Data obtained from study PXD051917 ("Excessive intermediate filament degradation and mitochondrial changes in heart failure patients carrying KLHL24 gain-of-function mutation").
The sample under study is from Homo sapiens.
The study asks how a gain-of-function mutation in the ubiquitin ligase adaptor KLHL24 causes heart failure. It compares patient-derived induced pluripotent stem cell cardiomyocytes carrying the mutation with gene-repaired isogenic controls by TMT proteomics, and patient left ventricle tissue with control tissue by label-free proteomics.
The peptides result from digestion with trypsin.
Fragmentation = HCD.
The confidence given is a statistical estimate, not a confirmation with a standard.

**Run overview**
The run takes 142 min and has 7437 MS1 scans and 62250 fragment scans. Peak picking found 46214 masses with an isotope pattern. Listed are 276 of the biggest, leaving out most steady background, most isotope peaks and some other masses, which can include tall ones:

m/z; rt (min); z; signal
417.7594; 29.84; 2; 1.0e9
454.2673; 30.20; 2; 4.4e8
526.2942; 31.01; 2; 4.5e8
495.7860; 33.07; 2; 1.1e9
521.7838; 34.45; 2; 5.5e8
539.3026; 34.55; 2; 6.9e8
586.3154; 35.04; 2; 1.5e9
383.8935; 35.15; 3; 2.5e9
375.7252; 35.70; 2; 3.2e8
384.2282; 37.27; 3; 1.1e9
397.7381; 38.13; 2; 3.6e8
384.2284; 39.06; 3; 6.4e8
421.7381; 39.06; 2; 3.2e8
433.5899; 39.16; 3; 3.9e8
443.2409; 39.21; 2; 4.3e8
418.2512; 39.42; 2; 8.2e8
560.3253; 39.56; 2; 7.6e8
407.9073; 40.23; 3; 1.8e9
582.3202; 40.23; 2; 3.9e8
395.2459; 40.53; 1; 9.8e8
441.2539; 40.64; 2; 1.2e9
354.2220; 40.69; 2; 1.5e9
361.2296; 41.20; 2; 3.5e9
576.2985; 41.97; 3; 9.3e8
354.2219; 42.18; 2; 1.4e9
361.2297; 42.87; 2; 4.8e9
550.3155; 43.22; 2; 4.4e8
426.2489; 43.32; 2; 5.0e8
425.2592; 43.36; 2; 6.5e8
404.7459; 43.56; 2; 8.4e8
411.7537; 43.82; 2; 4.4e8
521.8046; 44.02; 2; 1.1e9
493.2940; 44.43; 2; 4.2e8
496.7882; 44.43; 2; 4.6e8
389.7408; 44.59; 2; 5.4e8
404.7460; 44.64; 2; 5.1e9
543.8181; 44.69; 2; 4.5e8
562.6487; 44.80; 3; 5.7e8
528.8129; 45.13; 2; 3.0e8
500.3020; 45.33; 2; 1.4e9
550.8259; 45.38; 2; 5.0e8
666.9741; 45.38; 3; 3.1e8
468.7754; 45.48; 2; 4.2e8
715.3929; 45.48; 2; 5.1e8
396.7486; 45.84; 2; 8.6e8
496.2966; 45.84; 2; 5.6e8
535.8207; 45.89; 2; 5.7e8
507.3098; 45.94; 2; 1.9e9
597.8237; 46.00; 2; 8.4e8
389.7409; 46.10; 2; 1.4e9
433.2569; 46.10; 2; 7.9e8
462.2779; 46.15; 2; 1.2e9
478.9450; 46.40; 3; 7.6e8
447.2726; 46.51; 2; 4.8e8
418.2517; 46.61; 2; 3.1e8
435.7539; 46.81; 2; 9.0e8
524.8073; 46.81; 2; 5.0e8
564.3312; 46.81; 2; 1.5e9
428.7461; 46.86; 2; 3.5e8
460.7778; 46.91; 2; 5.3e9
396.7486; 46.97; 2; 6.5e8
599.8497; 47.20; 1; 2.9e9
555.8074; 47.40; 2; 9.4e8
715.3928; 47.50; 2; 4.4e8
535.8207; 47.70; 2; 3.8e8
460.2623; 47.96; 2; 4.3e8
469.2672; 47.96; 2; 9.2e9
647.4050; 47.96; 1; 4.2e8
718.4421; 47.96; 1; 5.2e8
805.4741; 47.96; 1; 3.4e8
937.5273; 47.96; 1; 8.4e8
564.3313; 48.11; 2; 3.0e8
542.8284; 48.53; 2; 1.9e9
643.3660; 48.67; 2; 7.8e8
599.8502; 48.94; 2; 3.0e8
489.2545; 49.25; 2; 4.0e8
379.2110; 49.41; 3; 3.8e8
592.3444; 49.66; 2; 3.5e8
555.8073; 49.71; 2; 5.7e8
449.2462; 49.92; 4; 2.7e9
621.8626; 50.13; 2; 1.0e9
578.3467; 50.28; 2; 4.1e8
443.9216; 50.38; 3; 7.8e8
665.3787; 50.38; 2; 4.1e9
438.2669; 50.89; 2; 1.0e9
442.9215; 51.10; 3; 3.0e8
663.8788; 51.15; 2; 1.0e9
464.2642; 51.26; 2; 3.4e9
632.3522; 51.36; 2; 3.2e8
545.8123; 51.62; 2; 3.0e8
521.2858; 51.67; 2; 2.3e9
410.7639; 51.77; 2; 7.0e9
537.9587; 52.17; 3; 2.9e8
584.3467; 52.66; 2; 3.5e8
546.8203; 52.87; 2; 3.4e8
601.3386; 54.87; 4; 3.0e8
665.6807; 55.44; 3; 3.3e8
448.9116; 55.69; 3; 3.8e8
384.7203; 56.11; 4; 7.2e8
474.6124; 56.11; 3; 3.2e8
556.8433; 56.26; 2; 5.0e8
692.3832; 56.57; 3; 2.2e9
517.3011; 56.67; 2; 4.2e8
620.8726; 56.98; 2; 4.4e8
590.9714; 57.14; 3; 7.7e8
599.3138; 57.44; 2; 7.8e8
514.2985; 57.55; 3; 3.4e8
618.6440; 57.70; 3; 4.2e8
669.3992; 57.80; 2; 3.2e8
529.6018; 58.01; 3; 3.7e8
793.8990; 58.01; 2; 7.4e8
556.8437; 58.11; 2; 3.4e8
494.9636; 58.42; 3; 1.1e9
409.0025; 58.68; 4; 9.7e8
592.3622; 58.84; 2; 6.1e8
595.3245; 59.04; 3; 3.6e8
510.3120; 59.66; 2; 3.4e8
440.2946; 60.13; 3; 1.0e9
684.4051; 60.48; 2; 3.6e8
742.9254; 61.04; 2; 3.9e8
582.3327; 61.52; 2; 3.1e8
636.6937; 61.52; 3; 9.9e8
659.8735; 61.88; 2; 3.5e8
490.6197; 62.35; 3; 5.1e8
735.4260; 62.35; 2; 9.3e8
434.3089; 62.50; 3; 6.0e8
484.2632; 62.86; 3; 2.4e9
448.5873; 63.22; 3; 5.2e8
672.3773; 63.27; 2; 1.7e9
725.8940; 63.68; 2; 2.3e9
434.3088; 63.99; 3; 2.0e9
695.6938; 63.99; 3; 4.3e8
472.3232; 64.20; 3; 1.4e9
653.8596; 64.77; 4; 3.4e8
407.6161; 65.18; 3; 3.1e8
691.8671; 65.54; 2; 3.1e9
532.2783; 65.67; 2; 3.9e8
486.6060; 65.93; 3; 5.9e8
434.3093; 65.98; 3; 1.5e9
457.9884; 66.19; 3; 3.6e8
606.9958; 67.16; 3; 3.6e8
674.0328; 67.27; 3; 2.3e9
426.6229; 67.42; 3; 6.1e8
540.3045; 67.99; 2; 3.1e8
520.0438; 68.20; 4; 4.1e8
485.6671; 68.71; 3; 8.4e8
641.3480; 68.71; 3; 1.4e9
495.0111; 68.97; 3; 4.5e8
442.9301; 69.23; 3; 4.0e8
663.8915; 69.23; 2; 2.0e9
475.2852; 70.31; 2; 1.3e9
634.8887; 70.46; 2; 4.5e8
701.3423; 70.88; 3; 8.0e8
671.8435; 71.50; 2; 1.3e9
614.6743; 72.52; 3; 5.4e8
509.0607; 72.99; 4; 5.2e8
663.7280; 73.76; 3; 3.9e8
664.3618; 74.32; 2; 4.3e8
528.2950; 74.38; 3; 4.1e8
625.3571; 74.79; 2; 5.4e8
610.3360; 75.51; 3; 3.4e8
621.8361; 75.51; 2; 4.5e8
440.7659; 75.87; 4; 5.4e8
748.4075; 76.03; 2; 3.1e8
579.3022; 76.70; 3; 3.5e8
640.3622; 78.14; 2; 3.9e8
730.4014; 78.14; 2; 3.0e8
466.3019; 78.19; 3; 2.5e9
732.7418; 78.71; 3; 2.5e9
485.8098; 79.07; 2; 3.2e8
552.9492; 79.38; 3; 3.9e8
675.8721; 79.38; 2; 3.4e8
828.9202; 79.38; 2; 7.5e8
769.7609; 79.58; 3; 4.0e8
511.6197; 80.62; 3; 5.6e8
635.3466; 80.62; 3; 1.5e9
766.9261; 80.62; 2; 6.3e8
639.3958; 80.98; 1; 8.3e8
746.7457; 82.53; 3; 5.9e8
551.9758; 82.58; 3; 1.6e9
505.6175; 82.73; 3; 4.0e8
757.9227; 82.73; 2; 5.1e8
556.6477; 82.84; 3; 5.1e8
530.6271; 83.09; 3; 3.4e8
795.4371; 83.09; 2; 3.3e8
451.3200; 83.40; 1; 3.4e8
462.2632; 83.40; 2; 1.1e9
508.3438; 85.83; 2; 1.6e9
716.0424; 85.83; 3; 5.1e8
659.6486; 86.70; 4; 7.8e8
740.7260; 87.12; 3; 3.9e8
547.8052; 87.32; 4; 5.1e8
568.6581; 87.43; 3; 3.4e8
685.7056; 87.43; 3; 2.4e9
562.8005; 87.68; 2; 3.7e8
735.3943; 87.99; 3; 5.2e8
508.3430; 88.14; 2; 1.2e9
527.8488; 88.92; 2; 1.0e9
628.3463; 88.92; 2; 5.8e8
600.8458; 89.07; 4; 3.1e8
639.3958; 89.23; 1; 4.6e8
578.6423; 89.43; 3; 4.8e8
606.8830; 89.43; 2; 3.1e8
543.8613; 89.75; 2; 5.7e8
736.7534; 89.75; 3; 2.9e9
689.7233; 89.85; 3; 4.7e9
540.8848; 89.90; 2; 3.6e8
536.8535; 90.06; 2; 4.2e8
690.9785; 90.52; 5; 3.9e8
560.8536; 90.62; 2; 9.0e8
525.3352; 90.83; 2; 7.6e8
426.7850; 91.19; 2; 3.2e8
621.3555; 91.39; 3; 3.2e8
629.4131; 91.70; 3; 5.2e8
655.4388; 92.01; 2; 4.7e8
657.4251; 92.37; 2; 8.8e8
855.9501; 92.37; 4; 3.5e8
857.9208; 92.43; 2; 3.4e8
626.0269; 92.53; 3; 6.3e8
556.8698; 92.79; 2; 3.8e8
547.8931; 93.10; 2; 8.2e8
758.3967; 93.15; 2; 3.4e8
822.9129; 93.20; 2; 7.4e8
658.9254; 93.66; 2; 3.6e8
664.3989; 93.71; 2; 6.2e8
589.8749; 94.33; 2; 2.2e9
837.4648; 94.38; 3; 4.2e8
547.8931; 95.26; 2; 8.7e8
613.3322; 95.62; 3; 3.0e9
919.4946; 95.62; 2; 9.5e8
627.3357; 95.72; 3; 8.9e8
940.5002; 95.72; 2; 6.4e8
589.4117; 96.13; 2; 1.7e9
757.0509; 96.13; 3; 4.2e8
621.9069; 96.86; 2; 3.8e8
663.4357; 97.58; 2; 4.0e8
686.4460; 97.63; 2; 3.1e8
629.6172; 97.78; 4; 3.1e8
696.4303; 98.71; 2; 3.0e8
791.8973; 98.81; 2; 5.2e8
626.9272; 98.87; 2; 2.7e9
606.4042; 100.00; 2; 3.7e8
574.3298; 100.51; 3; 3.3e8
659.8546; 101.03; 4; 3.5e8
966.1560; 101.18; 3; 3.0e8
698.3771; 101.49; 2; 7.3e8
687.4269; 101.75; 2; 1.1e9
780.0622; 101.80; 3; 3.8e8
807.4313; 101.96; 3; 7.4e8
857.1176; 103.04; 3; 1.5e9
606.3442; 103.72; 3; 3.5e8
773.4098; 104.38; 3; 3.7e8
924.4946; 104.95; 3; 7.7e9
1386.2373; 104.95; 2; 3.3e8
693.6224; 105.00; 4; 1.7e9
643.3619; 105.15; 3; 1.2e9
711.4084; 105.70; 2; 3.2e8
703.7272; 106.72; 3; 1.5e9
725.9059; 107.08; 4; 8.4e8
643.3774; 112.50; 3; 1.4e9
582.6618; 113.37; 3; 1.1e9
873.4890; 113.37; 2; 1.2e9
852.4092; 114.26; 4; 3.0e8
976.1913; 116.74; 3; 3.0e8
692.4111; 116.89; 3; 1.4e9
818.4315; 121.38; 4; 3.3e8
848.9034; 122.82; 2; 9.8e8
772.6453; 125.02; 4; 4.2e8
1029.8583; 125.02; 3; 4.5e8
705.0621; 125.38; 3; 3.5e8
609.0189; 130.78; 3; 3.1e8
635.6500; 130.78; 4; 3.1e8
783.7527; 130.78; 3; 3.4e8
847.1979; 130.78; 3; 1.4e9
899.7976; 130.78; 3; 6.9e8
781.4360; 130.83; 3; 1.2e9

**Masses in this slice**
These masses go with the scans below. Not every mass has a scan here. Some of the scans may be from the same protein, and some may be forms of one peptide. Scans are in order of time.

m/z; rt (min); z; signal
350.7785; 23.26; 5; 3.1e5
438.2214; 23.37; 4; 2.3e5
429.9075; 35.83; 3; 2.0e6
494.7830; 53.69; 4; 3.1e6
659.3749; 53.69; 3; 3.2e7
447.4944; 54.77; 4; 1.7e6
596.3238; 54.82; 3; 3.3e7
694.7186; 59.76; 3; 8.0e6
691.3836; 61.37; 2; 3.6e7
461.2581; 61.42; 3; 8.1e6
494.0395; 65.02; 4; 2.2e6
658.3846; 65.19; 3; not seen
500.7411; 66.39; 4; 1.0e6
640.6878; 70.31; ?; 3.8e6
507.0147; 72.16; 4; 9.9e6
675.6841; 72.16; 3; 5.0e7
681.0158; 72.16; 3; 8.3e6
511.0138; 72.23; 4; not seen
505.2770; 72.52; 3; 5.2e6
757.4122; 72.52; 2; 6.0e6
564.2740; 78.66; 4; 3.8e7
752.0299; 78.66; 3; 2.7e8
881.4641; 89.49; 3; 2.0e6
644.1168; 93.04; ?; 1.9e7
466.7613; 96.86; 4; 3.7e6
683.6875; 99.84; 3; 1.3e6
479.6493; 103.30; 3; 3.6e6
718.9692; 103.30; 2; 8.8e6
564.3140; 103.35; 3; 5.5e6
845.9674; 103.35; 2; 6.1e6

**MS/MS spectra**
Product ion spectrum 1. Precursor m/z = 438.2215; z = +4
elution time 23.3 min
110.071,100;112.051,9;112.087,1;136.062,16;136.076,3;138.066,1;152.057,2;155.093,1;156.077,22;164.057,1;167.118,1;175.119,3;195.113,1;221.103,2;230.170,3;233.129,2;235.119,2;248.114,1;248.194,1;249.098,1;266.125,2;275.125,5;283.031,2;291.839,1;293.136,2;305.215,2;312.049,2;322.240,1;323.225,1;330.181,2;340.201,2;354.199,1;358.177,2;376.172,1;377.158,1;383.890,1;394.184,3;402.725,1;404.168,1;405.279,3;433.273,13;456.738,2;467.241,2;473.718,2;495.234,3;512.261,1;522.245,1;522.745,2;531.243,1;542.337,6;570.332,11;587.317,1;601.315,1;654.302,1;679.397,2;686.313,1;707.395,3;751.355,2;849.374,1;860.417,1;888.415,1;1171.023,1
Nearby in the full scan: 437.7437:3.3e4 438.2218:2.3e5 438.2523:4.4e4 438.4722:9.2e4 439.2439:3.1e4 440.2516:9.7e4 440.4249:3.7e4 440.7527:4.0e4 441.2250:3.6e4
Rank 1: [TMTpro]-QHHPPYHQQHH [very strong, 99%]
Protein: Splicing factor, proline- and glutamine-rich (SFPQ, P23246)
Fragment ions: imm(H) at 110.071, imm(Y) at 136.076, y1-18 at 138.066, y1 at 156.077, PP-28 internal at 167.118, PP internal at 195.113, HP internal at 235.119, HQ internal at 266.125, y2-18 at 275.125, y2 at 293.136, whole tag at 305.215, b3^2+ at 354.199, PPY internal at 358.177, y9^3+ at 394.184, b4^2+ at 402.725, y3-17 at 404.168, a1 at 405.279, b1 at 433.273, y7^2+ at 473.718, HPPY internal at 495.234, y8^2+ at 522.245, y8^2+ isotope at 522.745, y4-18 at 531.243, a2 at 542.337, b2 at 570.332, b7^2+ at 601.315, PYHQQ internal at 654.302, a3 at 679.397, y5 at 686.313, b3 at 707.395, PPYHQQ internal at 751.355, y6 at 849.374

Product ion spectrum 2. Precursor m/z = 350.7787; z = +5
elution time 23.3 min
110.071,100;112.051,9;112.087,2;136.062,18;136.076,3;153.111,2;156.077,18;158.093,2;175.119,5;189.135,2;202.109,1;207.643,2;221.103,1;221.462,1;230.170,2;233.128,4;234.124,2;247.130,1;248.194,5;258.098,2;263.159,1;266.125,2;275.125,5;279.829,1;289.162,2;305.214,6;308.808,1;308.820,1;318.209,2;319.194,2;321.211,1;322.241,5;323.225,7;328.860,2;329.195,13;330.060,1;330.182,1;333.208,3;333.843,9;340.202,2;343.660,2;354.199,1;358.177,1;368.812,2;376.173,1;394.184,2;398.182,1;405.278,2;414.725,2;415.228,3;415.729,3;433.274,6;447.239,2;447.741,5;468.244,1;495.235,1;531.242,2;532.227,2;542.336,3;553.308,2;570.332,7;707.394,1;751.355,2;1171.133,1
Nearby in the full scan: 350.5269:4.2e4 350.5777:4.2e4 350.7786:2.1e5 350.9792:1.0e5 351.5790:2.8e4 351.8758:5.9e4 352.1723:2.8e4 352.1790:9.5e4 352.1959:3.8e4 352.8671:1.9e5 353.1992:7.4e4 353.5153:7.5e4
The same neutral mass as scan 1, in a different charge state and at about the same time. Shared peaks include scan 1's b1, b2, b3, b3^2+, y1 and y9^3+.
Rank 1: [TMTpro]-QHHPPYHQQHH [very strong, 99%]
Protein: Splicing factor, proline- and glutamine-rich (SFPQ, P23246)
Fragment ions: imm(H) at 110.071, imm(Y) at 136.076, y1 at 156.077, HQ internal at 266.125, y2-18 at 275.125, whole tag at 305.214, y5^2+ at 343.660, b3^2+ at 354.199, PPY internal at 358.177, y9^3+ at 394.184, PYH internal at 398.182, a1 at 405.278, b1 at 433.274, HPPY internal at 495.235, y4-18 at 531.242, y4-17 at 532.227, a2 at 542.336, b2-17 at 553.308, b2 at 570.332, b3 at 707.394, PPYHQQ internal at 751.355

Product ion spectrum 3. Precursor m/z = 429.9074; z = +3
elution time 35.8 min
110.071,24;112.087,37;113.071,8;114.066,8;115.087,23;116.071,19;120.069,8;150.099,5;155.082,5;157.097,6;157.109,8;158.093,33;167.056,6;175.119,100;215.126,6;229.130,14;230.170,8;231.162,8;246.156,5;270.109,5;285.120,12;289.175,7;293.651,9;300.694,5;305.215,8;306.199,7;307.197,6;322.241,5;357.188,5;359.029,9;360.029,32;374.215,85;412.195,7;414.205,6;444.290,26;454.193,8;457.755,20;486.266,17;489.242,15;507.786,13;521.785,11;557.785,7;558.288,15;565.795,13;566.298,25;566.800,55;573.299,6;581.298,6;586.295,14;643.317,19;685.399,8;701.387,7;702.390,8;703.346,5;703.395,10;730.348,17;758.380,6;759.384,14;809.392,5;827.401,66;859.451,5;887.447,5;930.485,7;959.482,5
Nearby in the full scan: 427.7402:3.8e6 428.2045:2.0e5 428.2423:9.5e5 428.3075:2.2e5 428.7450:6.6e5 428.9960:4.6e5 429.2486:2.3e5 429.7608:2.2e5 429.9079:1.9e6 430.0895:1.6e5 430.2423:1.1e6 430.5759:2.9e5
Rank 1: [TMTpro]-RPSGPDGAAR [very strong, 99%]
Protein: Polyhomeotic-like protein 3 (PHC3, Q8NDX5)
Fragment ions: imm(R-17) at 112.087, GP internal at 155.082, y1-18 at 157.109, y1-17 at 158.093, y1 at 175.119, y2-17 at 229.130, b1^2+ at 231.162, y2 at 246.156, GPD internal at 270.109, y6^2+ at 293.651, whole tag at 305.215, y4-17 at 357.188, y4 at 374.215, y9^2+ at 414.205, PSGPD internal at 454.193, b6^2+ at 457.755, b7^2+ at 486.266, y5 at 489.242, b8^2+ at 521.785, y6 at 586.295, y7 at 643.317, b4-17 at 685.399, y8 at 730.348, y9-18 at 809.392, y9 at 827.401

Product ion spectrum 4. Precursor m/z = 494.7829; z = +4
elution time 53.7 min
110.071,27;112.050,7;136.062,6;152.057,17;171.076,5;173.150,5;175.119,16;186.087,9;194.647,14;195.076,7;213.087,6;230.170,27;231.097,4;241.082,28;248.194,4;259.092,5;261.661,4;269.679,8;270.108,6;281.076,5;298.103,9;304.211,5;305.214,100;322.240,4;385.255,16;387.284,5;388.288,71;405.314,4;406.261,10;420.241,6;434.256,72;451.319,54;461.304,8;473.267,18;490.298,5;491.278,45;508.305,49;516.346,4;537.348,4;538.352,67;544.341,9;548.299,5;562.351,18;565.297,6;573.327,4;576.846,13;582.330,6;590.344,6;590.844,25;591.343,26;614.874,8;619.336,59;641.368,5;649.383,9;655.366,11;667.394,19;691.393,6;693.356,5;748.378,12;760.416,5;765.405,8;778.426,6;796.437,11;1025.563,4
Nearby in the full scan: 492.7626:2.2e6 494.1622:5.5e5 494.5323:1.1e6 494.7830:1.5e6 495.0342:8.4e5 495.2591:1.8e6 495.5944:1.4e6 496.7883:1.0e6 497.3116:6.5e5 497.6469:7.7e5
Rank 1: [TMTpro]-EGQEK[TMTpro]EESK[TMTpro] [very strong, 99%]
Protein: 26S proteasome non-ATPase regulatory subunit 7 (PSMD7, P51665)
Fragment ions: GQ internal at 186.087, EE-28 internal at 231.097, EE-18 internal at 241.082, EE internal at 259.092, y2^2+ at 269.679, whole tag at 305.214, a1 at 406.261, b1 at 434.256, y1 at 451.319, b2-18 at 473.267, b2 at 491.278, y2 at 538.352, EK[TMTpro]-18 internal at 544.341, EK[TMTpro] internal at 562.351, b5-17^2+ at 582.330, b5^2+ at 590.844, a3 at 591.343, y5^2+ at 614.874, b3 at 619.336, y3-18 at 649.383, b6^2+ at 655.366, y3 at 667.394, EK[TMTpro]E internal at 691.393, b4 at 748.378, y4-18 at 778.426, y4 at 796.437

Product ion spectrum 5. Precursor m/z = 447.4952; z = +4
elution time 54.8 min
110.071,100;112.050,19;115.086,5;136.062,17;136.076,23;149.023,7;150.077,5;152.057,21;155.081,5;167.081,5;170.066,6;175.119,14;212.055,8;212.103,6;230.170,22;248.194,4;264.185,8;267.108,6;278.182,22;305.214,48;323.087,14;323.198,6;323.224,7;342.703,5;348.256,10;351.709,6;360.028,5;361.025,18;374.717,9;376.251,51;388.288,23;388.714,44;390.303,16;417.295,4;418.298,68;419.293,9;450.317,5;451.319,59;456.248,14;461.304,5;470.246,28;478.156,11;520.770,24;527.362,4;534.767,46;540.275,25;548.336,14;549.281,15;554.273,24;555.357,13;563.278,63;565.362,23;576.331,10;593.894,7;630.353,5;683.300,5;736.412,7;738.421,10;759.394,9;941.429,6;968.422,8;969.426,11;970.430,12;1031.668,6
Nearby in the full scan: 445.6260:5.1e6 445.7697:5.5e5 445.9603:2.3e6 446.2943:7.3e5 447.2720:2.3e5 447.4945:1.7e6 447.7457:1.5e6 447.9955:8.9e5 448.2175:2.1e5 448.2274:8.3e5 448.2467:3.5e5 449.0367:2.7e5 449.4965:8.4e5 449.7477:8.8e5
Rank 1: [TMTpro]-GREEYEGPNK[TMTpro] [very strong, 99%]
Protein: Splicing factor, proline- and glutamine-rich (SFPQ, P23246)
Fragment ions: imm(Y) at 136.076, whole tag at 305.214, y3-17^2+ at 323.198, y4-17^2+ at 351.709, b4^2+ at 388.714, y1 at 451.319, b5^2+ at 470.246, b6^2+ at 534.767, y2-17 at 548.336, b7-18^2+ at 554.273, b7^2+ at 563.278, y2 at 565.362, b3-17 at 630.353, b4-17 at 759.394

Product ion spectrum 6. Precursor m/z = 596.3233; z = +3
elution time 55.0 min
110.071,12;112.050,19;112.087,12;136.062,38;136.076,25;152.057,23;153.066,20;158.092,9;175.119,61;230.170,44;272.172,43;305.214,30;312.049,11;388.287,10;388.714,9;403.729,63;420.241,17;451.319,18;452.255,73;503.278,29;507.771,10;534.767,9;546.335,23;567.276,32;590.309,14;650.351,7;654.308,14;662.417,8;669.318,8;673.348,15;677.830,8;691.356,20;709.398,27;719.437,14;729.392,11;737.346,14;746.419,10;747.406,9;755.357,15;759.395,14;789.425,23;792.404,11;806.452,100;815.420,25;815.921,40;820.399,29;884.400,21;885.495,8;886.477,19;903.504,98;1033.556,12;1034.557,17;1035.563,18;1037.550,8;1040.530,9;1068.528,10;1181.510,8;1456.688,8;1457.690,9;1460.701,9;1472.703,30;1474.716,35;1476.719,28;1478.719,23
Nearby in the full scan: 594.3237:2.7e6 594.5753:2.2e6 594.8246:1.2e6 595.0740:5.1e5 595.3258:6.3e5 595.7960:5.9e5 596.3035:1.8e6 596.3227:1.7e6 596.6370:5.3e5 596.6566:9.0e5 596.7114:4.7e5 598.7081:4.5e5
Same neutral mass as scan 5, in a different charge state and at about the same time. The peaks in common include that scan's b4^2+, b6^2+ and y1.
Rank 1: [TMTpro]-GREEYEGPNK[TMTpro] [strong, 90%]
Protein: Splicing factor, proline- and glutamine-rich (SFPQ, P23246)
Fragment ions: imm(R-17) at 112.087, imm(Y) at 136.076, whole tag at 305.214, b4^2+ at 388.714, y1 at 451.319, b6^2+ at 534.767, y3 at 662.417, y4 at 719.437, b4-17 at 759.395, a6 at 1040.530, b6 at 1068.528

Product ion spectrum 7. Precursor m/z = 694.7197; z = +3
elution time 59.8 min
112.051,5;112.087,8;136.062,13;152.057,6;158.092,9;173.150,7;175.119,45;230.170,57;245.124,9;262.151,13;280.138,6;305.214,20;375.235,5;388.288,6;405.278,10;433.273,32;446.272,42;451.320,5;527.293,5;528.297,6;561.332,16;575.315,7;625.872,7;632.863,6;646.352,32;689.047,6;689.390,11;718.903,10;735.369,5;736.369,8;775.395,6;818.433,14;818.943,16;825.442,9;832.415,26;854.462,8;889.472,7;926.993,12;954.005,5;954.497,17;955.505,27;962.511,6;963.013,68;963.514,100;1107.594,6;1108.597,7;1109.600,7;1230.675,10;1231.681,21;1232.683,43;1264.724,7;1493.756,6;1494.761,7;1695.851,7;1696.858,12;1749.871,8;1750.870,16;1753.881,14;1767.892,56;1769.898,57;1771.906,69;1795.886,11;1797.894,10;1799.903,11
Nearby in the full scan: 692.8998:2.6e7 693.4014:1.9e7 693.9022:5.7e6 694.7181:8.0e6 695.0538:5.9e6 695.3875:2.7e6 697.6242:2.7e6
Rank 1: [TMTpro]-QQQEK[TMTpro]GEAEALSR [very strong, 99%]
Protein: Partner of Y14 and mago (PYM1, Q9BRP8)
Fragment ions: imm(R-17) at 112.087, y1-17 at 158.092, y1 at 175.119, y2-17 at 245.124, y2 at 262.151, whole tag at 305.214, y3 at 375.235, a1 at 405.278, b1 at 433.273, y4 at 446.272, b2 at 561.332, y5 at 575.315, b5^2+ at 625.872, y9^2+ at 632.863, y6 at 646.352, precursor-17^3+ at 689.047, b3 at 689.390, b7^2+ at 718.903, y7 at 775.395, b4 at 818.433, b9^2+ at 818.943, y12^2+ at 825.442, y8 at 832.415, b10^2+ at 854.462, y9 at 1264.724

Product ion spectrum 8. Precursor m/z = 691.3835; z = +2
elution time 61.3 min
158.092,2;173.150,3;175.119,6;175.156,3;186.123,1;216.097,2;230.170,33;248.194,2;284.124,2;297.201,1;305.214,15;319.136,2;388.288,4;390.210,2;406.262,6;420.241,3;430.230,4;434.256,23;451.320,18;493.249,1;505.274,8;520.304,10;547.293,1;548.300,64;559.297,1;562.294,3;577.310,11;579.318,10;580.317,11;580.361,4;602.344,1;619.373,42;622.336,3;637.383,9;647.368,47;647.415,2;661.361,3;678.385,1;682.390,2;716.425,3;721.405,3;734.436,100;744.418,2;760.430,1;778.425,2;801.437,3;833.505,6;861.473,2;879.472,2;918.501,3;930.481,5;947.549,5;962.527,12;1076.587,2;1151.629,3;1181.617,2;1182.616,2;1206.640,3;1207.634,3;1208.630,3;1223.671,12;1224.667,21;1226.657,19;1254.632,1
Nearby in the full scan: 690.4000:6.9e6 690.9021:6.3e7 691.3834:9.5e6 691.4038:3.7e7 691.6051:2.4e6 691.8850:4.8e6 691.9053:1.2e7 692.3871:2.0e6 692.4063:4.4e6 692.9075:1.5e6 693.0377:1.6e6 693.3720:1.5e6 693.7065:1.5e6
Rank 1: [TMTpro]-DTTVGTLSQR [strong, 90%]
Protein: 26S proteasome non-ATPase regulatory subunit 7 (PSMD7, P51665)
Fragment ions: y1-17 at 158.092, y1 at 175.119, whole tag at 305.214, y3 at 390.210, b1 at 420.241, b3 at 622.336, y6 at 661.361, b4 at 721.405, y7 at 760.430, b5 at 778.425, y8 at 861.473, b6 at 879.472, y9 at 962.527
Further peaks fit a co-eluting peptide: [TMTpro]-ENVPGEK[TMTpro] [z=2] - y1 at 451.320, b2 at 548.300, y2 at 580.361, y3 at 637.383, b3 at 647.368, y4 at 734.436, b4 at 744.418, b5 at 801.437, y5 at 833.505, b6 at 930.481, y6 at 947.549

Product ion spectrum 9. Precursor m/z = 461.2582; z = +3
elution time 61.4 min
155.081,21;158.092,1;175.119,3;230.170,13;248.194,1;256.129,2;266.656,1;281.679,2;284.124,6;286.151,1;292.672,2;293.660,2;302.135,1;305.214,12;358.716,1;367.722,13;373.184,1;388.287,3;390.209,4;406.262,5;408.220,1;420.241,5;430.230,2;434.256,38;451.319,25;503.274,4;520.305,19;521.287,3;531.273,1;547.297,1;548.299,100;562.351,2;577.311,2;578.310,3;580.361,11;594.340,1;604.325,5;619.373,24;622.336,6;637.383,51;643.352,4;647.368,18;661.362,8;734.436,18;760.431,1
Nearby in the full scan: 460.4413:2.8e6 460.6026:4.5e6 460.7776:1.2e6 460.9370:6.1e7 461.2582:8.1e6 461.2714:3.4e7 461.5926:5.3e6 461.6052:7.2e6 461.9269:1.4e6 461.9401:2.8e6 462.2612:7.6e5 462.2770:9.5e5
The same neutral mass as scan 8, at another charge and at about the same time. The peaks in common include scan 8's b1, b3, y1, y3, y6 and y7.
Rank 1: [TMTpro]-DTTVGTLSQR [strong, 90%]
Protein: 26S proteasome non-ATPase regulatory subunit 7 (PSMD7, P51665)
Fragment ions: y1-17 at 158.092, y1 at 175.119, y2-17 at 286.151, whole tag at 305.214, y3-17 at 373.184, y3 at 390.209, b1 at 420.241, b2-18 at 503.274, b2 at 521.287, a3 at 594.340, b3-18 at 604.325, b3 at 622.336, y6-18 at 643.352, y6 at 661.362, y7 at 760.431

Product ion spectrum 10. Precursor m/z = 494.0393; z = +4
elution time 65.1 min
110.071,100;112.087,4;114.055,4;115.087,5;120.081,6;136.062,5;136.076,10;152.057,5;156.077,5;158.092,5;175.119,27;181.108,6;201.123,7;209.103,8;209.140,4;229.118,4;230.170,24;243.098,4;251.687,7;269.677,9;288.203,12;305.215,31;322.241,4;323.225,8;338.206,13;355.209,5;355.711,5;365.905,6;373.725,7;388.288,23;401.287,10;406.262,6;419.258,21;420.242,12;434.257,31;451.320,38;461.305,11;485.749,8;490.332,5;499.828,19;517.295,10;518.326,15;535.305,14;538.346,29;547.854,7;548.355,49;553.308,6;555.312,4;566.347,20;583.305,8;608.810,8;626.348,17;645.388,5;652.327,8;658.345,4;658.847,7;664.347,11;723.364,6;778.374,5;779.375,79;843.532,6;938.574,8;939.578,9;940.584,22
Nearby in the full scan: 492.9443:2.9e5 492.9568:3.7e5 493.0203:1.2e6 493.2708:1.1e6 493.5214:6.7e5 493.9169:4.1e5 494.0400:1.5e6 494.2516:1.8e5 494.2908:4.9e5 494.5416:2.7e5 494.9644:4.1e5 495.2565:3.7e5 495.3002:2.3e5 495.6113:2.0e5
Rank 1: [TMTpro]-ETEDVPK[TMTpro]DK[TMTpro] [very strong, 99%]
Protein: mRNA cap guanine-N(7) methyltransferase (RNMT, O43148)
Fragment ions: whole tag at 305.215, y4^3+ at 365.905, a1 at 406.262, b1 at 434.257, y1 at 451.320, y3^2+ at 499.828, b2-18 at 517.295, b2 at 535.305, y4^2+ at 548.355, y2 at 566.347, PK[TMTpro]D internal at 645.388, b3 at 664.347, b4 at 779.375

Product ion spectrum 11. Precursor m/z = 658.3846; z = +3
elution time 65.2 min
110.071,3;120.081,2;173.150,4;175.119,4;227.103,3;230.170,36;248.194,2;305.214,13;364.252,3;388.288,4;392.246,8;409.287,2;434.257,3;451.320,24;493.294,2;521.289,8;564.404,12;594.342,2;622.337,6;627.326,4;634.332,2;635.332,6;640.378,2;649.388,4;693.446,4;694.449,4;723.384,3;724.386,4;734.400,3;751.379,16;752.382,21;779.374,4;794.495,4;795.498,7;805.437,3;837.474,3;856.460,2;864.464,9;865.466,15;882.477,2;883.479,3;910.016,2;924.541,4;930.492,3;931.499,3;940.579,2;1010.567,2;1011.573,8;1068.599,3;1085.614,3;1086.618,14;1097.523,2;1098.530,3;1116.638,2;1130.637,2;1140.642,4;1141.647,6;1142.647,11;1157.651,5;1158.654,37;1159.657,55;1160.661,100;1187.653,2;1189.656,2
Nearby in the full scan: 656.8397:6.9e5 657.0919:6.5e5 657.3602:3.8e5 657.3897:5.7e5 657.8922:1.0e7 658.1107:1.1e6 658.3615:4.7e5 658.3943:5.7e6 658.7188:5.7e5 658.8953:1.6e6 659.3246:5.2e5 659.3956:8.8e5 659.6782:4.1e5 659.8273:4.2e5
Same neutral mass as scan 10, at another charge and at about the same time. Shared peaks include that scan's b1, b4 and y1.
Rank 1: [TMTpro]-ETEDVPK[TMTpro]DK[TMTpro] [strong, 90%]
Protein: mRNA cap guanine-N(7) methyltransferase (RNMT, O43148)
Fragment ions: whole tag at 305.214, b1 at 434.257, y1 at 451.320, a4 at 751.379, b4 at 779.374

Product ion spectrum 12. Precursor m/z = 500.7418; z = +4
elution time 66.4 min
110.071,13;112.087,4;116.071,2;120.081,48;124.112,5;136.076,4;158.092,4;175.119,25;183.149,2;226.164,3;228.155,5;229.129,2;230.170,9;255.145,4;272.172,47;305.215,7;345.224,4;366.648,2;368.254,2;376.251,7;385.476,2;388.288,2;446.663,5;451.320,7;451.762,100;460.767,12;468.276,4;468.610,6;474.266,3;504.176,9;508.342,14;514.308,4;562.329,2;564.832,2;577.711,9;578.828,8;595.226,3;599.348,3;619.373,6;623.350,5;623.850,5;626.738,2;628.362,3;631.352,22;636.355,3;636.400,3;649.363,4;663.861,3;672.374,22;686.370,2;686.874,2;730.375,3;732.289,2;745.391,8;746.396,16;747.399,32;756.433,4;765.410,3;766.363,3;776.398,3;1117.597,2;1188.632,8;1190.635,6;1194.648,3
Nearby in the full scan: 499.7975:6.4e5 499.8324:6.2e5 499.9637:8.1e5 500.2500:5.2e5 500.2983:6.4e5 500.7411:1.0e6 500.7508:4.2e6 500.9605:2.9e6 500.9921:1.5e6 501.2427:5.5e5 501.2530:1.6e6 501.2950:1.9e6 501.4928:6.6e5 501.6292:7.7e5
Rank 1: FDC[Carbamidomethyl]HYC[Carbamidomethyl]RDPLQGK[TMTpro] [weak, 55%]
Protein: Four and a half LIM domains protein 1 (FHL1, Q13642), if the peptide is right
Fragment ions: imm(H) at 110.071, imm(R-17) at 112.087, imm(F) at 120.081, imm(Y) at 136.076, y1^2+ at 226.164, whole tag at 305.215, b8^3+ at 385.476, y1 at 451.320, y2 at 508.342, b8^2+ at 577.711, y3-17 at 619.373, y3 at 636.400

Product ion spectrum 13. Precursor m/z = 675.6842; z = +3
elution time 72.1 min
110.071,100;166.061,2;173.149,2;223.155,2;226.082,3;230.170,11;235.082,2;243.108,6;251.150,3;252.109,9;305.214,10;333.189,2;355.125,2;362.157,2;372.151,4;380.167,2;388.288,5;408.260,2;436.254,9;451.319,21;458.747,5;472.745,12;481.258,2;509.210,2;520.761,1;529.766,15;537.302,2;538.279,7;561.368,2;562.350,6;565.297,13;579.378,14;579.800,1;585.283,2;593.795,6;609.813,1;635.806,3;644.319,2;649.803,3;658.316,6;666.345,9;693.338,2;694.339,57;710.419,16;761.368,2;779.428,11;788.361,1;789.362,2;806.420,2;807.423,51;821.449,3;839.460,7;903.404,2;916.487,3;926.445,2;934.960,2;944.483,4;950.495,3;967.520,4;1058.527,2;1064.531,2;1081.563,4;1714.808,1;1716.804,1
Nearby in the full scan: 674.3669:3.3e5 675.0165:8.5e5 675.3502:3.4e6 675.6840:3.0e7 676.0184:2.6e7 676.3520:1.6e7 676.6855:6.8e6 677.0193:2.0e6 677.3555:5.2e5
Rank 1: [TMTpro]-MEELHNQEMQK[TMTpro] [very strong, 99%]
Protein: Splicing factor, proline- and glutamine-rich (SFPQ, P23246)
Fragment ions: imm(H) at 110.071, LH-28 internal at 223.155, NQ internal at 243.108, LH internal at 251.150, HN internal at 252.109, whole tag at 305.214, NQE internal at 372.151, HNQ internal at 380.167, a1 at 408.260, b1 at 436.254, y1 at 451.319, b5^2+ at 472.745, HNQE internal at 509.210, b6-18^2+ at 520.761, b6^2+ at 529.766, a2 at 537.302, y2-18 at 561.368, y2-17 at 562.350, b2 at 565.297, y2 at 579.378, b7-17^2+ at 585.283, b7^2+ at 593.795, y7^2+ at 609.813, b8-17^2+ at 649.803, b8^2+ at 658.316, b3 at 694.339, y3 at 710.419, a4 at 779.428, b4 at 807.423, y4-18 at 821.449, y4 at 839.460, a5 at 916.487, b5 at 944.483, y5-17 at 950.495, y5 at 967.520, b6 at 1058.527, y6-17 at 1064.531, y6 at 1081.563

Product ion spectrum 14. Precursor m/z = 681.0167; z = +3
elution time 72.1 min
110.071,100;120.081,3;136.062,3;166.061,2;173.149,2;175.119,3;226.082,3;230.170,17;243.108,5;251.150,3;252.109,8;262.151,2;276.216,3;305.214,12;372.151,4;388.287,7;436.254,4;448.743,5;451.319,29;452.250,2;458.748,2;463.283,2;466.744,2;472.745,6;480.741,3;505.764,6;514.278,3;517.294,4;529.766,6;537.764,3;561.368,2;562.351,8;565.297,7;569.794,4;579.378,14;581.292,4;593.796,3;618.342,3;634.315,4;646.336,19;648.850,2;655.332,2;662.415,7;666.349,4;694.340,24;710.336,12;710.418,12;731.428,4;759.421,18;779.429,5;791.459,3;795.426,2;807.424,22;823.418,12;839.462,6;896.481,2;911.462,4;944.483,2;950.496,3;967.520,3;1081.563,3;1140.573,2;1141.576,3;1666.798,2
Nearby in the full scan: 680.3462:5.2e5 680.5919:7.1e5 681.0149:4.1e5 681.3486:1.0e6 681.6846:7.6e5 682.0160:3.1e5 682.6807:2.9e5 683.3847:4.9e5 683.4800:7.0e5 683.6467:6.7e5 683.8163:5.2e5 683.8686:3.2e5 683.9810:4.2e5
Relative to scan 13, the neutral mass is about 16.00 Da heavier. Shared peaks include that scan's y1, y2, y3, y4, y5 and y6. Shifted by that mass, divided by the ion's charge: scan 13's b1 to 452.250, b2 to 581.292, b3 to 710.336, b4 to 823.418, b5^2+ to 480.741.
Rank 1: [TMTpro]-M[Oxidation]EELHNQEMQK[TMTpro] [very strong, 98%]
Protein: Splicing factor, proline- and glutamine-rich (SFPQ, P23246)
Fragment ions: imm(H) at 110.071, NQ internal at 243.108, LH internal at 251.150, HN internal at 252.109, whole tag at 305.214, NQE internal at 372.151, y1 at 451.319, b1 at 452.250, b5^2+ at 480.741, b2-64 at 517.294, b6^2+ at 537.764, y2-18 at 561.368, y2-17 at 562.351, y2 at 579.378, b2 at 581.292, b3-64 at 646.336, b3 at 710.336, y3 at 710.418, b4-64 at 759.421, a4 at 795.426, b4 at 823.418, y4 at 839.462, b5-64 at 896.481, y5-17 at 950.496, y5 at 967.520, y6 at 1081.563

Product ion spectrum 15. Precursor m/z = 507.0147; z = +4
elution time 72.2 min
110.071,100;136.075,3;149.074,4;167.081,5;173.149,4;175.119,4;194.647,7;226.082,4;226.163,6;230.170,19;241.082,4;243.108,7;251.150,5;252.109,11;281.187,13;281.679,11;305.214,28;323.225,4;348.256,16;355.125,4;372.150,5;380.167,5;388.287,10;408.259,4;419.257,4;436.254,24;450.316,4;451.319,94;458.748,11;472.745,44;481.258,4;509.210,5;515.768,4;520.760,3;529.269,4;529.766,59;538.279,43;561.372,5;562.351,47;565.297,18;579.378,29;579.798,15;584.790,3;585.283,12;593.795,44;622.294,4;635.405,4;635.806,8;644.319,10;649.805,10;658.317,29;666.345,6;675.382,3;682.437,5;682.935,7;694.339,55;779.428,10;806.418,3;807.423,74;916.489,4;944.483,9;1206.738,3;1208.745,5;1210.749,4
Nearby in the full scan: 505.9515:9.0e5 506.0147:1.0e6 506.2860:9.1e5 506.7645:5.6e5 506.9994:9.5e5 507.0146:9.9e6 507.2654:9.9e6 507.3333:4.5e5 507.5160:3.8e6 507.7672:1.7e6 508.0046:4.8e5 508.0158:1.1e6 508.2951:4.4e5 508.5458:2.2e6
Same neutral mass as scan 13, at another charge and at about the same time. Recurring here: scan 13's b4, b5, b5^2+, b6^2+, b7^2+, b8^2+, y1 and y2.
Rank 1: [TMTpro]-MEELHNQEMQK[TMTpro] [very strong, 99%]
Protein: Splicing factor, proline- and glutamine-rich (SFPQ, P23246)
Fragment ions: imm(H) at 110.071, y1^2+ at 226.163, NQ internal at 243.108, LH internal at 251.150, HN internal at 252.109, y2-17^2+ at 281.679, whole tag at 305.214, NQE internal at 372.150, HNQ internal at 380.167, a1 at 408.259, b1 at 436.254, y1 at 451.319, b5^2+ at 472.745, HNQE internal at 509.210, b6-18^2+ at 520.760, b6^2+ at 529.766, y2-18 at 561.372, y2-17 at 562.351, b2 at 565.297, y2 at 579.378, b7-18^2+ at 584.790, b7-17^2+ at 585.283, b7^2+ at 593.795, b8-17^2+ at 649.805, b8^2+ at 658.317, b3 at 694.339, a4 at 779.428, b4 at 807.423, a5 at 916.489, b5 at 944.483

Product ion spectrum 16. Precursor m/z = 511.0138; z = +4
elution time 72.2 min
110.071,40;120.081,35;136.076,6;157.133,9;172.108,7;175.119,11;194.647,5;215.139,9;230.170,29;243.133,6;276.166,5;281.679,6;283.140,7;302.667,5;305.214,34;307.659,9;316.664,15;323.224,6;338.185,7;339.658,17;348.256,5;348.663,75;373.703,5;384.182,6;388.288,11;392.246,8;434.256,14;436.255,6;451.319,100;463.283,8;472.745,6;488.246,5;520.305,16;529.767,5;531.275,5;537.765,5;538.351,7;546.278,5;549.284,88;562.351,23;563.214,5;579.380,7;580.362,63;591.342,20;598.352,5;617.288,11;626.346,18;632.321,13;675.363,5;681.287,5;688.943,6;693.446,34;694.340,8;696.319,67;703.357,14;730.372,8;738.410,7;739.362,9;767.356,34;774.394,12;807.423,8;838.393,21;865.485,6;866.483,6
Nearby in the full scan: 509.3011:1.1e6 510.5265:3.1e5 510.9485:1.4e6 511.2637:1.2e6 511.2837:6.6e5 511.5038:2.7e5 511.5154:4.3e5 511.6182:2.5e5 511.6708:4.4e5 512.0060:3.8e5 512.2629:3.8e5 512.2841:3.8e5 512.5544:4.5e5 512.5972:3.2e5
Compared with scan 13, the neutral mass is about 16.00 Da heavier. Shared peaks include scan 13's b1, b3, b4, b5^2+, b6^2+, y1 and y2.
Rank 1: [TMTpro]-MEELHNQEM[Oxidation]QK[TMTpro] [very strong, 99%]
Protein: Splicing factor, proline- and glutamine-rich (SFPQ, P23246)
Fragment ions: imm(H) at 110.071, y2-17^2+ at 281.679, whole tag at 305.214, b1 at 436.255, y1 at 451.319, b5^2+ at 472.745, b6^2+ at 529.767, y6^2+ at 549.284, y2-17 at 562.351, y2 at 579.380, b3 at 694.340, b4 at 807.423
Further peaks fit a co-eluting peptide: [TMTpro]-EDM[Oxidation]AALEK[TMTpro] [z=3] - y2 at 580.362, y3 at 693.446, b3 at 696.319, b4 at 767.356, b5 at 838.393

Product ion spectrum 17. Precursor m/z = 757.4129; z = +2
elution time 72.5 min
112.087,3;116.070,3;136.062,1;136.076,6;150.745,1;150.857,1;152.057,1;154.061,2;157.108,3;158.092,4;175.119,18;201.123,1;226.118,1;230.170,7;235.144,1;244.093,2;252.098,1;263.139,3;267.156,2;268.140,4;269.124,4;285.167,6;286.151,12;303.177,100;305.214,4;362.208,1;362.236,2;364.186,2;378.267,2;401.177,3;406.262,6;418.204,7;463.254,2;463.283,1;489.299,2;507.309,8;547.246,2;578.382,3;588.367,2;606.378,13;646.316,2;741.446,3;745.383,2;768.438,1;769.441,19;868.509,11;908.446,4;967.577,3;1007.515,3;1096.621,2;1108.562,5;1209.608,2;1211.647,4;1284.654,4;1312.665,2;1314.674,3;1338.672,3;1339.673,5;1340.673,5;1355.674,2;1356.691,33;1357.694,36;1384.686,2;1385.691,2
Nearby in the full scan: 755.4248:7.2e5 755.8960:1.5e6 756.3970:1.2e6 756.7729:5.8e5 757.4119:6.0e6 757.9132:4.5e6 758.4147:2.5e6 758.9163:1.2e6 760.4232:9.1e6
Rank 1: [TMTpro]-TTVYVVEDQR [very strong, 99%]
Protein: Cysteine-rich and transmembrane domain-containing protein 1 (CYSTM1, Q9H1C7)
Fragment ions: imm(R-17) at 112.087, imm(Y) at 136.076, y1-18 at 157.108, y1-17 at 158.092, y1 at 175.119, TV internal at 201.123, VY-28 internal at 235.144, DQ internal at 244.093, VY internal at 263.139, y2-18 at 285.167, y2-17 at 286.151, y2 at 303.177, whole tag at 305.214, VYV internal at 362.208, y6-18^2+ at 364.186, a1 at 378.267, y3-17 at 401.177, b1 at 406.262, y3 at 418.204, TVYV internal at 463.254, b2-18 at 489.299, b2 at 507.309, y4 at 547.246, a3 at 578.382, b3-18 at 588.367, b3 at 606.378, y5 at 646.316, a4 at 741.446, y6 at 745.383, b4 at 769.441, b5 at 868.509, y7 at 908.446, b6 at 967.577, y8 at 1007.515, b7 at 1096.621, y9 at 1108.562, b8 at 1211.647

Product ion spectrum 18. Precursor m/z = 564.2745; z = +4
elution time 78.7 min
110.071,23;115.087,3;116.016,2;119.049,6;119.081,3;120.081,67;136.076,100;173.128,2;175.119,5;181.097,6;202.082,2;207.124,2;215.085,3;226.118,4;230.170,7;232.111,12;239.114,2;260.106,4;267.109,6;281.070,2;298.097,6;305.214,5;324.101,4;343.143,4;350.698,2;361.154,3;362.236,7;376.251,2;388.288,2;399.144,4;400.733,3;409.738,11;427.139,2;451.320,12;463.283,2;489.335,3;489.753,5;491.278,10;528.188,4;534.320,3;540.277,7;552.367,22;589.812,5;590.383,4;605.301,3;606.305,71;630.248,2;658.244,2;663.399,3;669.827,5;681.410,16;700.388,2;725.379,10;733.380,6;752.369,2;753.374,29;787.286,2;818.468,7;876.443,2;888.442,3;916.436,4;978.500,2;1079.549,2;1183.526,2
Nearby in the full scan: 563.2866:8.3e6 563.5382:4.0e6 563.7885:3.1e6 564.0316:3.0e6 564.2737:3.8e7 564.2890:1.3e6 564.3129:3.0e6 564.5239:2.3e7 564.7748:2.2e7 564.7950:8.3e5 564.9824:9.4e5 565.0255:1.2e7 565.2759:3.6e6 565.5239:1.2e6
Rank 1: [TMTpro]-GEDFYC[Carbamidomethyl]VTC[Carbamidomethyl]HETK[TMTpro] [very strong, 99%]
Protein: Four and a half LIM domains protein 1 (FHL1, Q13642)
Fragment ions: imm(H) at 110.071, imm(F) at 120.081, imm(Y) at 136.076, C[Carbamidomethyl]V-28 internal at 232.111, HE-28 internal at 239.114, C[Carbamidomethyl]V internal at 260.106, HE internal at 267.109, C[Carbamidomethyl]H internal at 298.097, whole tag at 305.214, YC[Carbamidomethyl] internal at 324.101, C[Carbamidomethyl]VT-18 internal at 343.143, C[Carbamidomethyl]VT internal at 361.154, b1 at 362.236, TC[Carbamidomethyl]H internal at 399.144, y4-18^2+ at 400.733, y4^2+ at 409.738, C[Carbamidomethyl]HE internal at 427.139, y1 at 451.320, a2 at 463.283, y5^2+ at 489.753, b2 at 491.278, TC[Carbamidomethyl]HE internal at 528.188, y6^2+ at 540.277, y2 at 552.367, y7^2+ at 589.812, b3 at 606.305, y3-18 at 663.399, y8^2+ at 669.827, y3 at 681.410, a4 at 725.379, b4 at 753.374, y4 at 818.468, a5 at 888.442, b5 at 916.436, y5 at 978.500, y6 at 1079.549

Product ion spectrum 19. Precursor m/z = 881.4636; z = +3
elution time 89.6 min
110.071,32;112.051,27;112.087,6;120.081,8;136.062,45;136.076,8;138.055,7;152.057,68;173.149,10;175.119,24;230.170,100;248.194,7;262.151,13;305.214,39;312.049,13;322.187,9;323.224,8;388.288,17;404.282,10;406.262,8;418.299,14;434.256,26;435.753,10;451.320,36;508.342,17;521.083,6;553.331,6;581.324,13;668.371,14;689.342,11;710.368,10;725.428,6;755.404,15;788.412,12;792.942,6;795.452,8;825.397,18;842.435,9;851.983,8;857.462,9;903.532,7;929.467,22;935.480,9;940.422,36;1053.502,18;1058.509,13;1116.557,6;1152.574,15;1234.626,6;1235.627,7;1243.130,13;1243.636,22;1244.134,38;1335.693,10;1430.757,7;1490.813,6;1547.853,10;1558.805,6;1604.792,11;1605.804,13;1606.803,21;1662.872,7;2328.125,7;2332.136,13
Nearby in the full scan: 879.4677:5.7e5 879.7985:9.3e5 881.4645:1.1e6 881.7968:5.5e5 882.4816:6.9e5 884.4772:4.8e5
Rank 1: [TMTpro]-EFEDDLVK[TMTpro]ESSSC[Carbamidomethyl]GK[TMTpro] [very strong, 99%]
Protein: mRNA cap guanine-N(7) methyltransferase (RNMT, O43148)
Fragment ions: imm(F) at 120.081, whole tag at 305.214, a1 at 406.262, b1 at 434.256, y1 at 451.320, y2 at 508.342, a2 at 553.331, b2 at 581.324, y3 at 668.371, b3 at 710.368, y4 at 755.404, b8^2+ at 792.942, b4 at 825.397, y5 at 842.435, y10^2+ at 851.983, b9^2+ at 857.462, y6 at 929.467, b5 at 940.422, b6 at 1053.502, y7 at 1058.509, b7 at 1152.574, y8 at 1490.813

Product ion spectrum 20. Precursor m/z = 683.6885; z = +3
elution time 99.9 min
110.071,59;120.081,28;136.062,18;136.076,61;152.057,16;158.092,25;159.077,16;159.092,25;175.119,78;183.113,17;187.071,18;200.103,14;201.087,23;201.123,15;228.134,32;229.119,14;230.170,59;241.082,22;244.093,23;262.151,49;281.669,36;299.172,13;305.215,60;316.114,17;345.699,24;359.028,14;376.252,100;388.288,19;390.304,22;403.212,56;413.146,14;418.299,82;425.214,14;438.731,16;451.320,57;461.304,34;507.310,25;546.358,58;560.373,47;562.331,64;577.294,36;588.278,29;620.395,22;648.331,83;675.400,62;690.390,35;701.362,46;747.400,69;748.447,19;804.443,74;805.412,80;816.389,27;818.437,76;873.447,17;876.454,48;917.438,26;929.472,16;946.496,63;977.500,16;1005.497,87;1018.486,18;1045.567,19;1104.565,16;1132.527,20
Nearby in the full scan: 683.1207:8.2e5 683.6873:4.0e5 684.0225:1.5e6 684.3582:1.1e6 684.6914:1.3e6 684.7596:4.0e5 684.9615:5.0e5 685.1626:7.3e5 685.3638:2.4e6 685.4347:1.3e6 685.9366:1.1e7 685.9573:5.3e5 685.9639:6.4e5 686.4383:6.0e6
Rank 1: [TMTpro]-LQEELNTTDLYSYR [very strong, 99%]
Protein: tRNA (32-2'-O)-methyltransferase regulator THADA (THADA, Q6YHU6)
Fragment ions: imm(Y) at 136.076, y1-17 at 158.092, y1 at 175.119, whole tag at 305.215, a1 at 390.304, b1 at 418.299, y3 at 425.214, b2 at 546.358, y4 at 588.278, b3 at 675.400, y5 at 701.362, b4 at 804.443, y6 at 816.389, y7 at 917.438, y8 at 1018.486, y9 at 1132.527

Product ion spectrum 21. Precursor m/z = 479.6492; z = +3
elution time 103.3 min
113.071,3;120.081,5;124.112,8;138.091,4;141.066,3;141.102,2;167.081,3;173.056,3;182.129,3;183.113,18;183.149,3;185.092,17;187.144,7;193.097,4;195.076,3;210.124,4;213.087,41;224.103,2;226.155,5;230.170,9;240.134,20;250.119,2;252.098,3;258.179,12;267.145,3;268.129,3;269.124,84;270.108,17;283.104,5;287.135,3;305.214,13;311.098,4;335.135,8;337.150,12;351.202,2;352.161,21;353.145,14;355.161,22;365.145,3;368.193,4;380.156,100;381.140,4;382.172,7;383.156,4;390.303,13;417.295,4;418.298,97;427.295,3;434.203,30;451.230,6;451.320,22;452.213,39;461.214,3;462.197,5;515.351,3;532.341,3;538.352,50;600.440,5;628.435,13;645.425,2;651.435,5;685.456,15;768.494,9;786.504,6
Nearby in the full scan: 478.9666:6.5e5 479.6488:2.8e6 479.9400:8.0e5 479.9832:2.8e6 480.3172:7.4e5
Rank 1: [TMTpro]-LPLGTLSK[TMTpro] [very strong, 99%]
Protein: mRNA cap guanine-N(7) methyltransferase (RNMT, O43148)
Fragment ions: whole tag at 305.214, a1 at 390.303, b1 at 418.298, y1 at 451.320, b2 at 515.351, y2 at 538.352, a3 at 600.440, b3 at 628.435, y3 at 651.435, b4 at 685.456, b5-18 at 768.494, b5 at 786.504

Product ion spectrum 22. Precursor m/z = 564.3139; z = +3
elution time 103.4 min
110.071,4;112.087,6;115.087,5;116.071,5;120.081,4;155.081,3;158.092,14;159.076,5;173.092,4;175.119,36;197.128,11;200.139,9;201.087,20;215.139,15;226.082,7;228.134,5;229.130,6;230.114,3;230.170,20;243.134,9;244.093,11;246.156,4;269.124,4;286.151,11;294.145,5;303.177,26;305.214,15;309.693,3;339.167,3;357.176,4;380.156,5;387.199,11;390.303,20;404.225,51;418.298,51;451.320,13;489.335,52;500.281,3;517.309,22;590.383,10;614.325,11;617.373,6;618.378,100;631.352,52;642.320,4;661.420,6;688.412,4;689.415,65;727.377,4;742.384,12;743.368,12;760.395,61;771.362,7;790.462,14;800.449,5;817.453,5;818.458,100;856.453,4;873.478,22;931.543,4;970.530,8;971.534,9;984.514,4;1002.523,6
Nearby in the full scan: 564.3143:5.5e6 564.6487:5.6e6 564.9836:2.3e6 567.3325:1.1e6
Rank 1: [TMTpro]-IAEAEIENLTGAR [very strong, 99%]
Protein: Deubiquitinase OTUD6B (OTUD6B, Q8N6M0)
Fragment ions: imm(R-17) at 112.087, y1-17 at 158.092, TG internal at 159.076, AE-28 internal at 173.092, y1 at 175.119, LT-18 internal at 197.128, NL-28 internal at 200.139, AE internal at 201.087, LT internal at 215.139, EN-18 internal at 226.082, NL internal at 228.134, y2-17 at 229.130, TGA internal at 230.114, EI internal at 243.134, EN internal at 244.093, y2 at 246.156, y3-17 at 286.151, y3 at 303.177, whole tag at 305.214, IEN-18 internal at 339.167, IEN internal at 357.176, y4-17 at 387.199, a1 at 390.303, y4 at 404.225, b1 at 418.298, b2 at 489.335, y5-17 at 500.281, y5 at 517.309, a3 at 590.383, y6-17 at 614.325, b3 at 618.378, y6 at 631.352, a4 at 661.420, b4 at 689.415, y7-18 at 742.384, y7-17 at 743.368, y7 at 760.395, a5 at 790.462, b5-18 at 800.449, b5 at 818.458, y8-17 at 856.453, y8 at 873.478, b6 at 931.543, y9-18 at 984.514, y9 at 1002.523

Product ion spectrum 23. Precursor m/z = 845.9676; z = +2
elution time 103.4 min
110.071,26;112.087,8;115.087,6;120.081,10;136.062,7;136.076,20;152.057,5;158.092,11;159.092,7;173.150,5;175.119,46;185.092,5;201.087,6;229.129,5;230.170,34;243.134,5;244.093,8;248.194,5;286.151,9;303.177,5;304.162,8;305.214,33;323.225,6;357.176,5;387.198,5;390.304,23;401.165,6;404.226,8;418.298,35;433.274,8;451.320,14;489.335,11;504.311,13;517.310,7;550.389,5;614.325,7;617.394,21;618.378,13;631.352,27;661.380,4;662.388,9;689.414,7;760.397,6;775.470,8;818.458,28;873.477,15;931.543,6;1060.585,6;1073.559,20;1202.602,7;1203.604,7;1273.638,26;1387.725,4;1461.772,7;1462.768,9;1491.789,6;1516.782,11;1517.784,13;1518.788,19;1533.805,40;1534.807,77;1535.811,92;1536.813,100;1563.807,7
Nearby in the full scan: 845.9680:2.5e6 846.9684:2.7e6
The same neutral mass as scan 22, in a different charge state and at about the same time. Recurring here: that scan's b6, y1, y3, y4, y5, y6, y7 and y8.
Rank 1: [TMTpro]-IAEAEIENLTGAR [very strong, 99%]
Protein: Deubiquitinase OTUD6B (OTUD6B, Q8N6M0)
Fragment ions: imm(R-17) at 112.087, y1-17 at 158.092, y1 at 175.119, y2-17 at 229.129, y3-17 at 286.151, y3 at 303.177, whole tag at 305.214, IEN internal at 357.176, y4-17 at 387.198, a1 at 390.304, AEAE internal at 401.165, y4 at 404.226, b1 at 418.298, b2 at 489.335, y5 at 517.310, y6-17 at 614.325, b3 at 618.378, y6 at 631.352, b4 at 689.414, y7 at 760.397, b5 at 818.458, y8 at 873.477, b6 at 931.543, b7 at 1060.585, y10 at 1073.559, y11 at 1202.602, y11 isotope at 1203.604, y12 at 1273.638

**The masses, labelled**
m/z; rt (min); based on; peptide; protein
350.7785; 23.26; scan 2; [TMTpro]-QHHPPYHQQHH; SFPQ
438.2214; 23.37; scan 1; [TMTpro]-QHHPPYHQQHH; SFPQ
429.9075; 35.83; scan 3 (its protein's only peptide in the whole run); [TMTpro]-RPSGPDGAAR; PHC3 (rests on one peptide)
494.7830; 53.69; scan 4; [TMTpro]-EGQEK[TMTpro]EESK[TMTpro]; PSMD7
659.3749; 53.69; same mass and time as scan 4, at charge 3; [TMTpro]-EGQEK[TMTpro]EESK[TMTpro]; PSMD7
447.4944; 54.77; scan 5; [TMTpro]-GREEYEGPNK[TMTpro]; SFPQ
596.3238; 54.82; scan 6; [TMTpro]-GREEYEGPNK[TMTpro]; SFPQ
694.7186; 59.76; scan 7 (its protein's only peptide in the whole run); [TMTpro]-QQQEK[TMTpro]GEAEALSR; PYM1 (rests on one peptide)
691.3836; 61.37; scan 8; [TMTpro]-DTTVGTLSQR; PSMD7
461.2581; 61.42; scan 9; [TMTpro]-DTTVGTLSQR; PSMD7
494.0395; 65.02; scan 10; [TMTpro]-ETEDVPK[TMTpro]DK[TMTpro]; RNMT
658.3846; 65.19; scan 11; [TMTpro]-ETEDVPK[TMTpro]DK[TMTpro]; RNMT
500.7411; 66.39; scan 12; FDC[Carbamidomethyl]HYC[Carbamidomethyl]RDPLQGK[TMTpro] (uncertain); FHL1, if the peptide is right
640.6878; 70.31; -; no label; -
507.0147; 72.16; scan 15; [TMTpro]-MEELHNQEMQK[TMTpro]; SFPQ
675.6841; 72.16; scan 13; [TMTpro]-MEELHNQEMQK[TMTpro]; SFPQ
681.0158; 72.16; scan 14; [TMTpro]-M[Oxidation]EELHNQEMQK[TMTpro]; SFPQ
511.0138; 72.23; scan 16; [TMTpro]-MEELHNQEM[Oxidation]QK[TMTpro]; SFPQ
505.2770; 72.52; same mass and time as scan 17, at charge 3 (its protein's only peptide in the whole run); [TMTpro]-TTVYVVEDQR; CYSTM1 (rests on one peptide)
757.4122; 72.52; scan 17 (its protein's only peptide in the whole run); [TMTpro]-TTVYVVEDQR; CYSTM1 (rests on one peptide)
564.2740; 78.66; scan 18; [TMTpro]-GEDFYC[Carbamidomethyl]VTC[Carbamidomethyl]HETK[TMTpro]; FHL1
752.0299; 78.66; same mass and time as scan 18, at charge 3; [TMTpro]-GEDFYC[Carbamidomethyl]VTC[Carbamidomethyl]HETK[TMTpro]; FHL1
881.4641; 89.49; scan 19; [TMTpro]-EFEDDLVK[TMTpro]ESSSC[Carbamidomethyl]GK[TMTpro]; RNMT
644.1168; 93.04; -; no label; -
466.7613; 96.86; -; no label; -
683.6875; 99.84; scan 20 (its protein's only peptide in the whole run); [TMTpro]-LQEELNTTDLYSYR; THADA (rests on one peptide)
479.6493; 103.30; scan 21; [TMTpro]-LPLGTLSK[TMTpro]; RNMT
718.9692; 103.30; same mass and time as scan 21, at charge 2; [TMTpro]-LPLGTLSK[TMTpro]; RNMT
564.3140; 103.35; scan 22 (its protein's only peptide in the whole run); [TMTpro]-IAEAEIENLTGAR; OTUD6B (rests on one peptide)
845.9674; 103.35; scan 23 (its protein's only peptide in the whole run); [TMTpro]-IAEAEIENLTGAR; OTUD6B (rests on one peptide)

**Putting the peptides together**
- Scans 1, 2, 5, 6, 13, 14, 15 and 16: 3 peptides of Splicing factor, proline- and glutamine-rich (SFPQ, P23246). These scans cover residues 246-256, 549-559 and 694-703 of its 707 residues.
- Scans 4, 8 and 9: 2 peptides of 26S proteasome non-ATPase regulatory subunit 7 (PSMD7, P51665). These scans cover residues 181-190 and 289-297 of its 324 residues.
- Scans 10, 11, 19 and 21: 3 peptides of mRNA cap guanine-N(7) methyltransferase (RNMT, O43148). These scans cover residues 61-75, 108-116 and 451-458 of its 476 residues.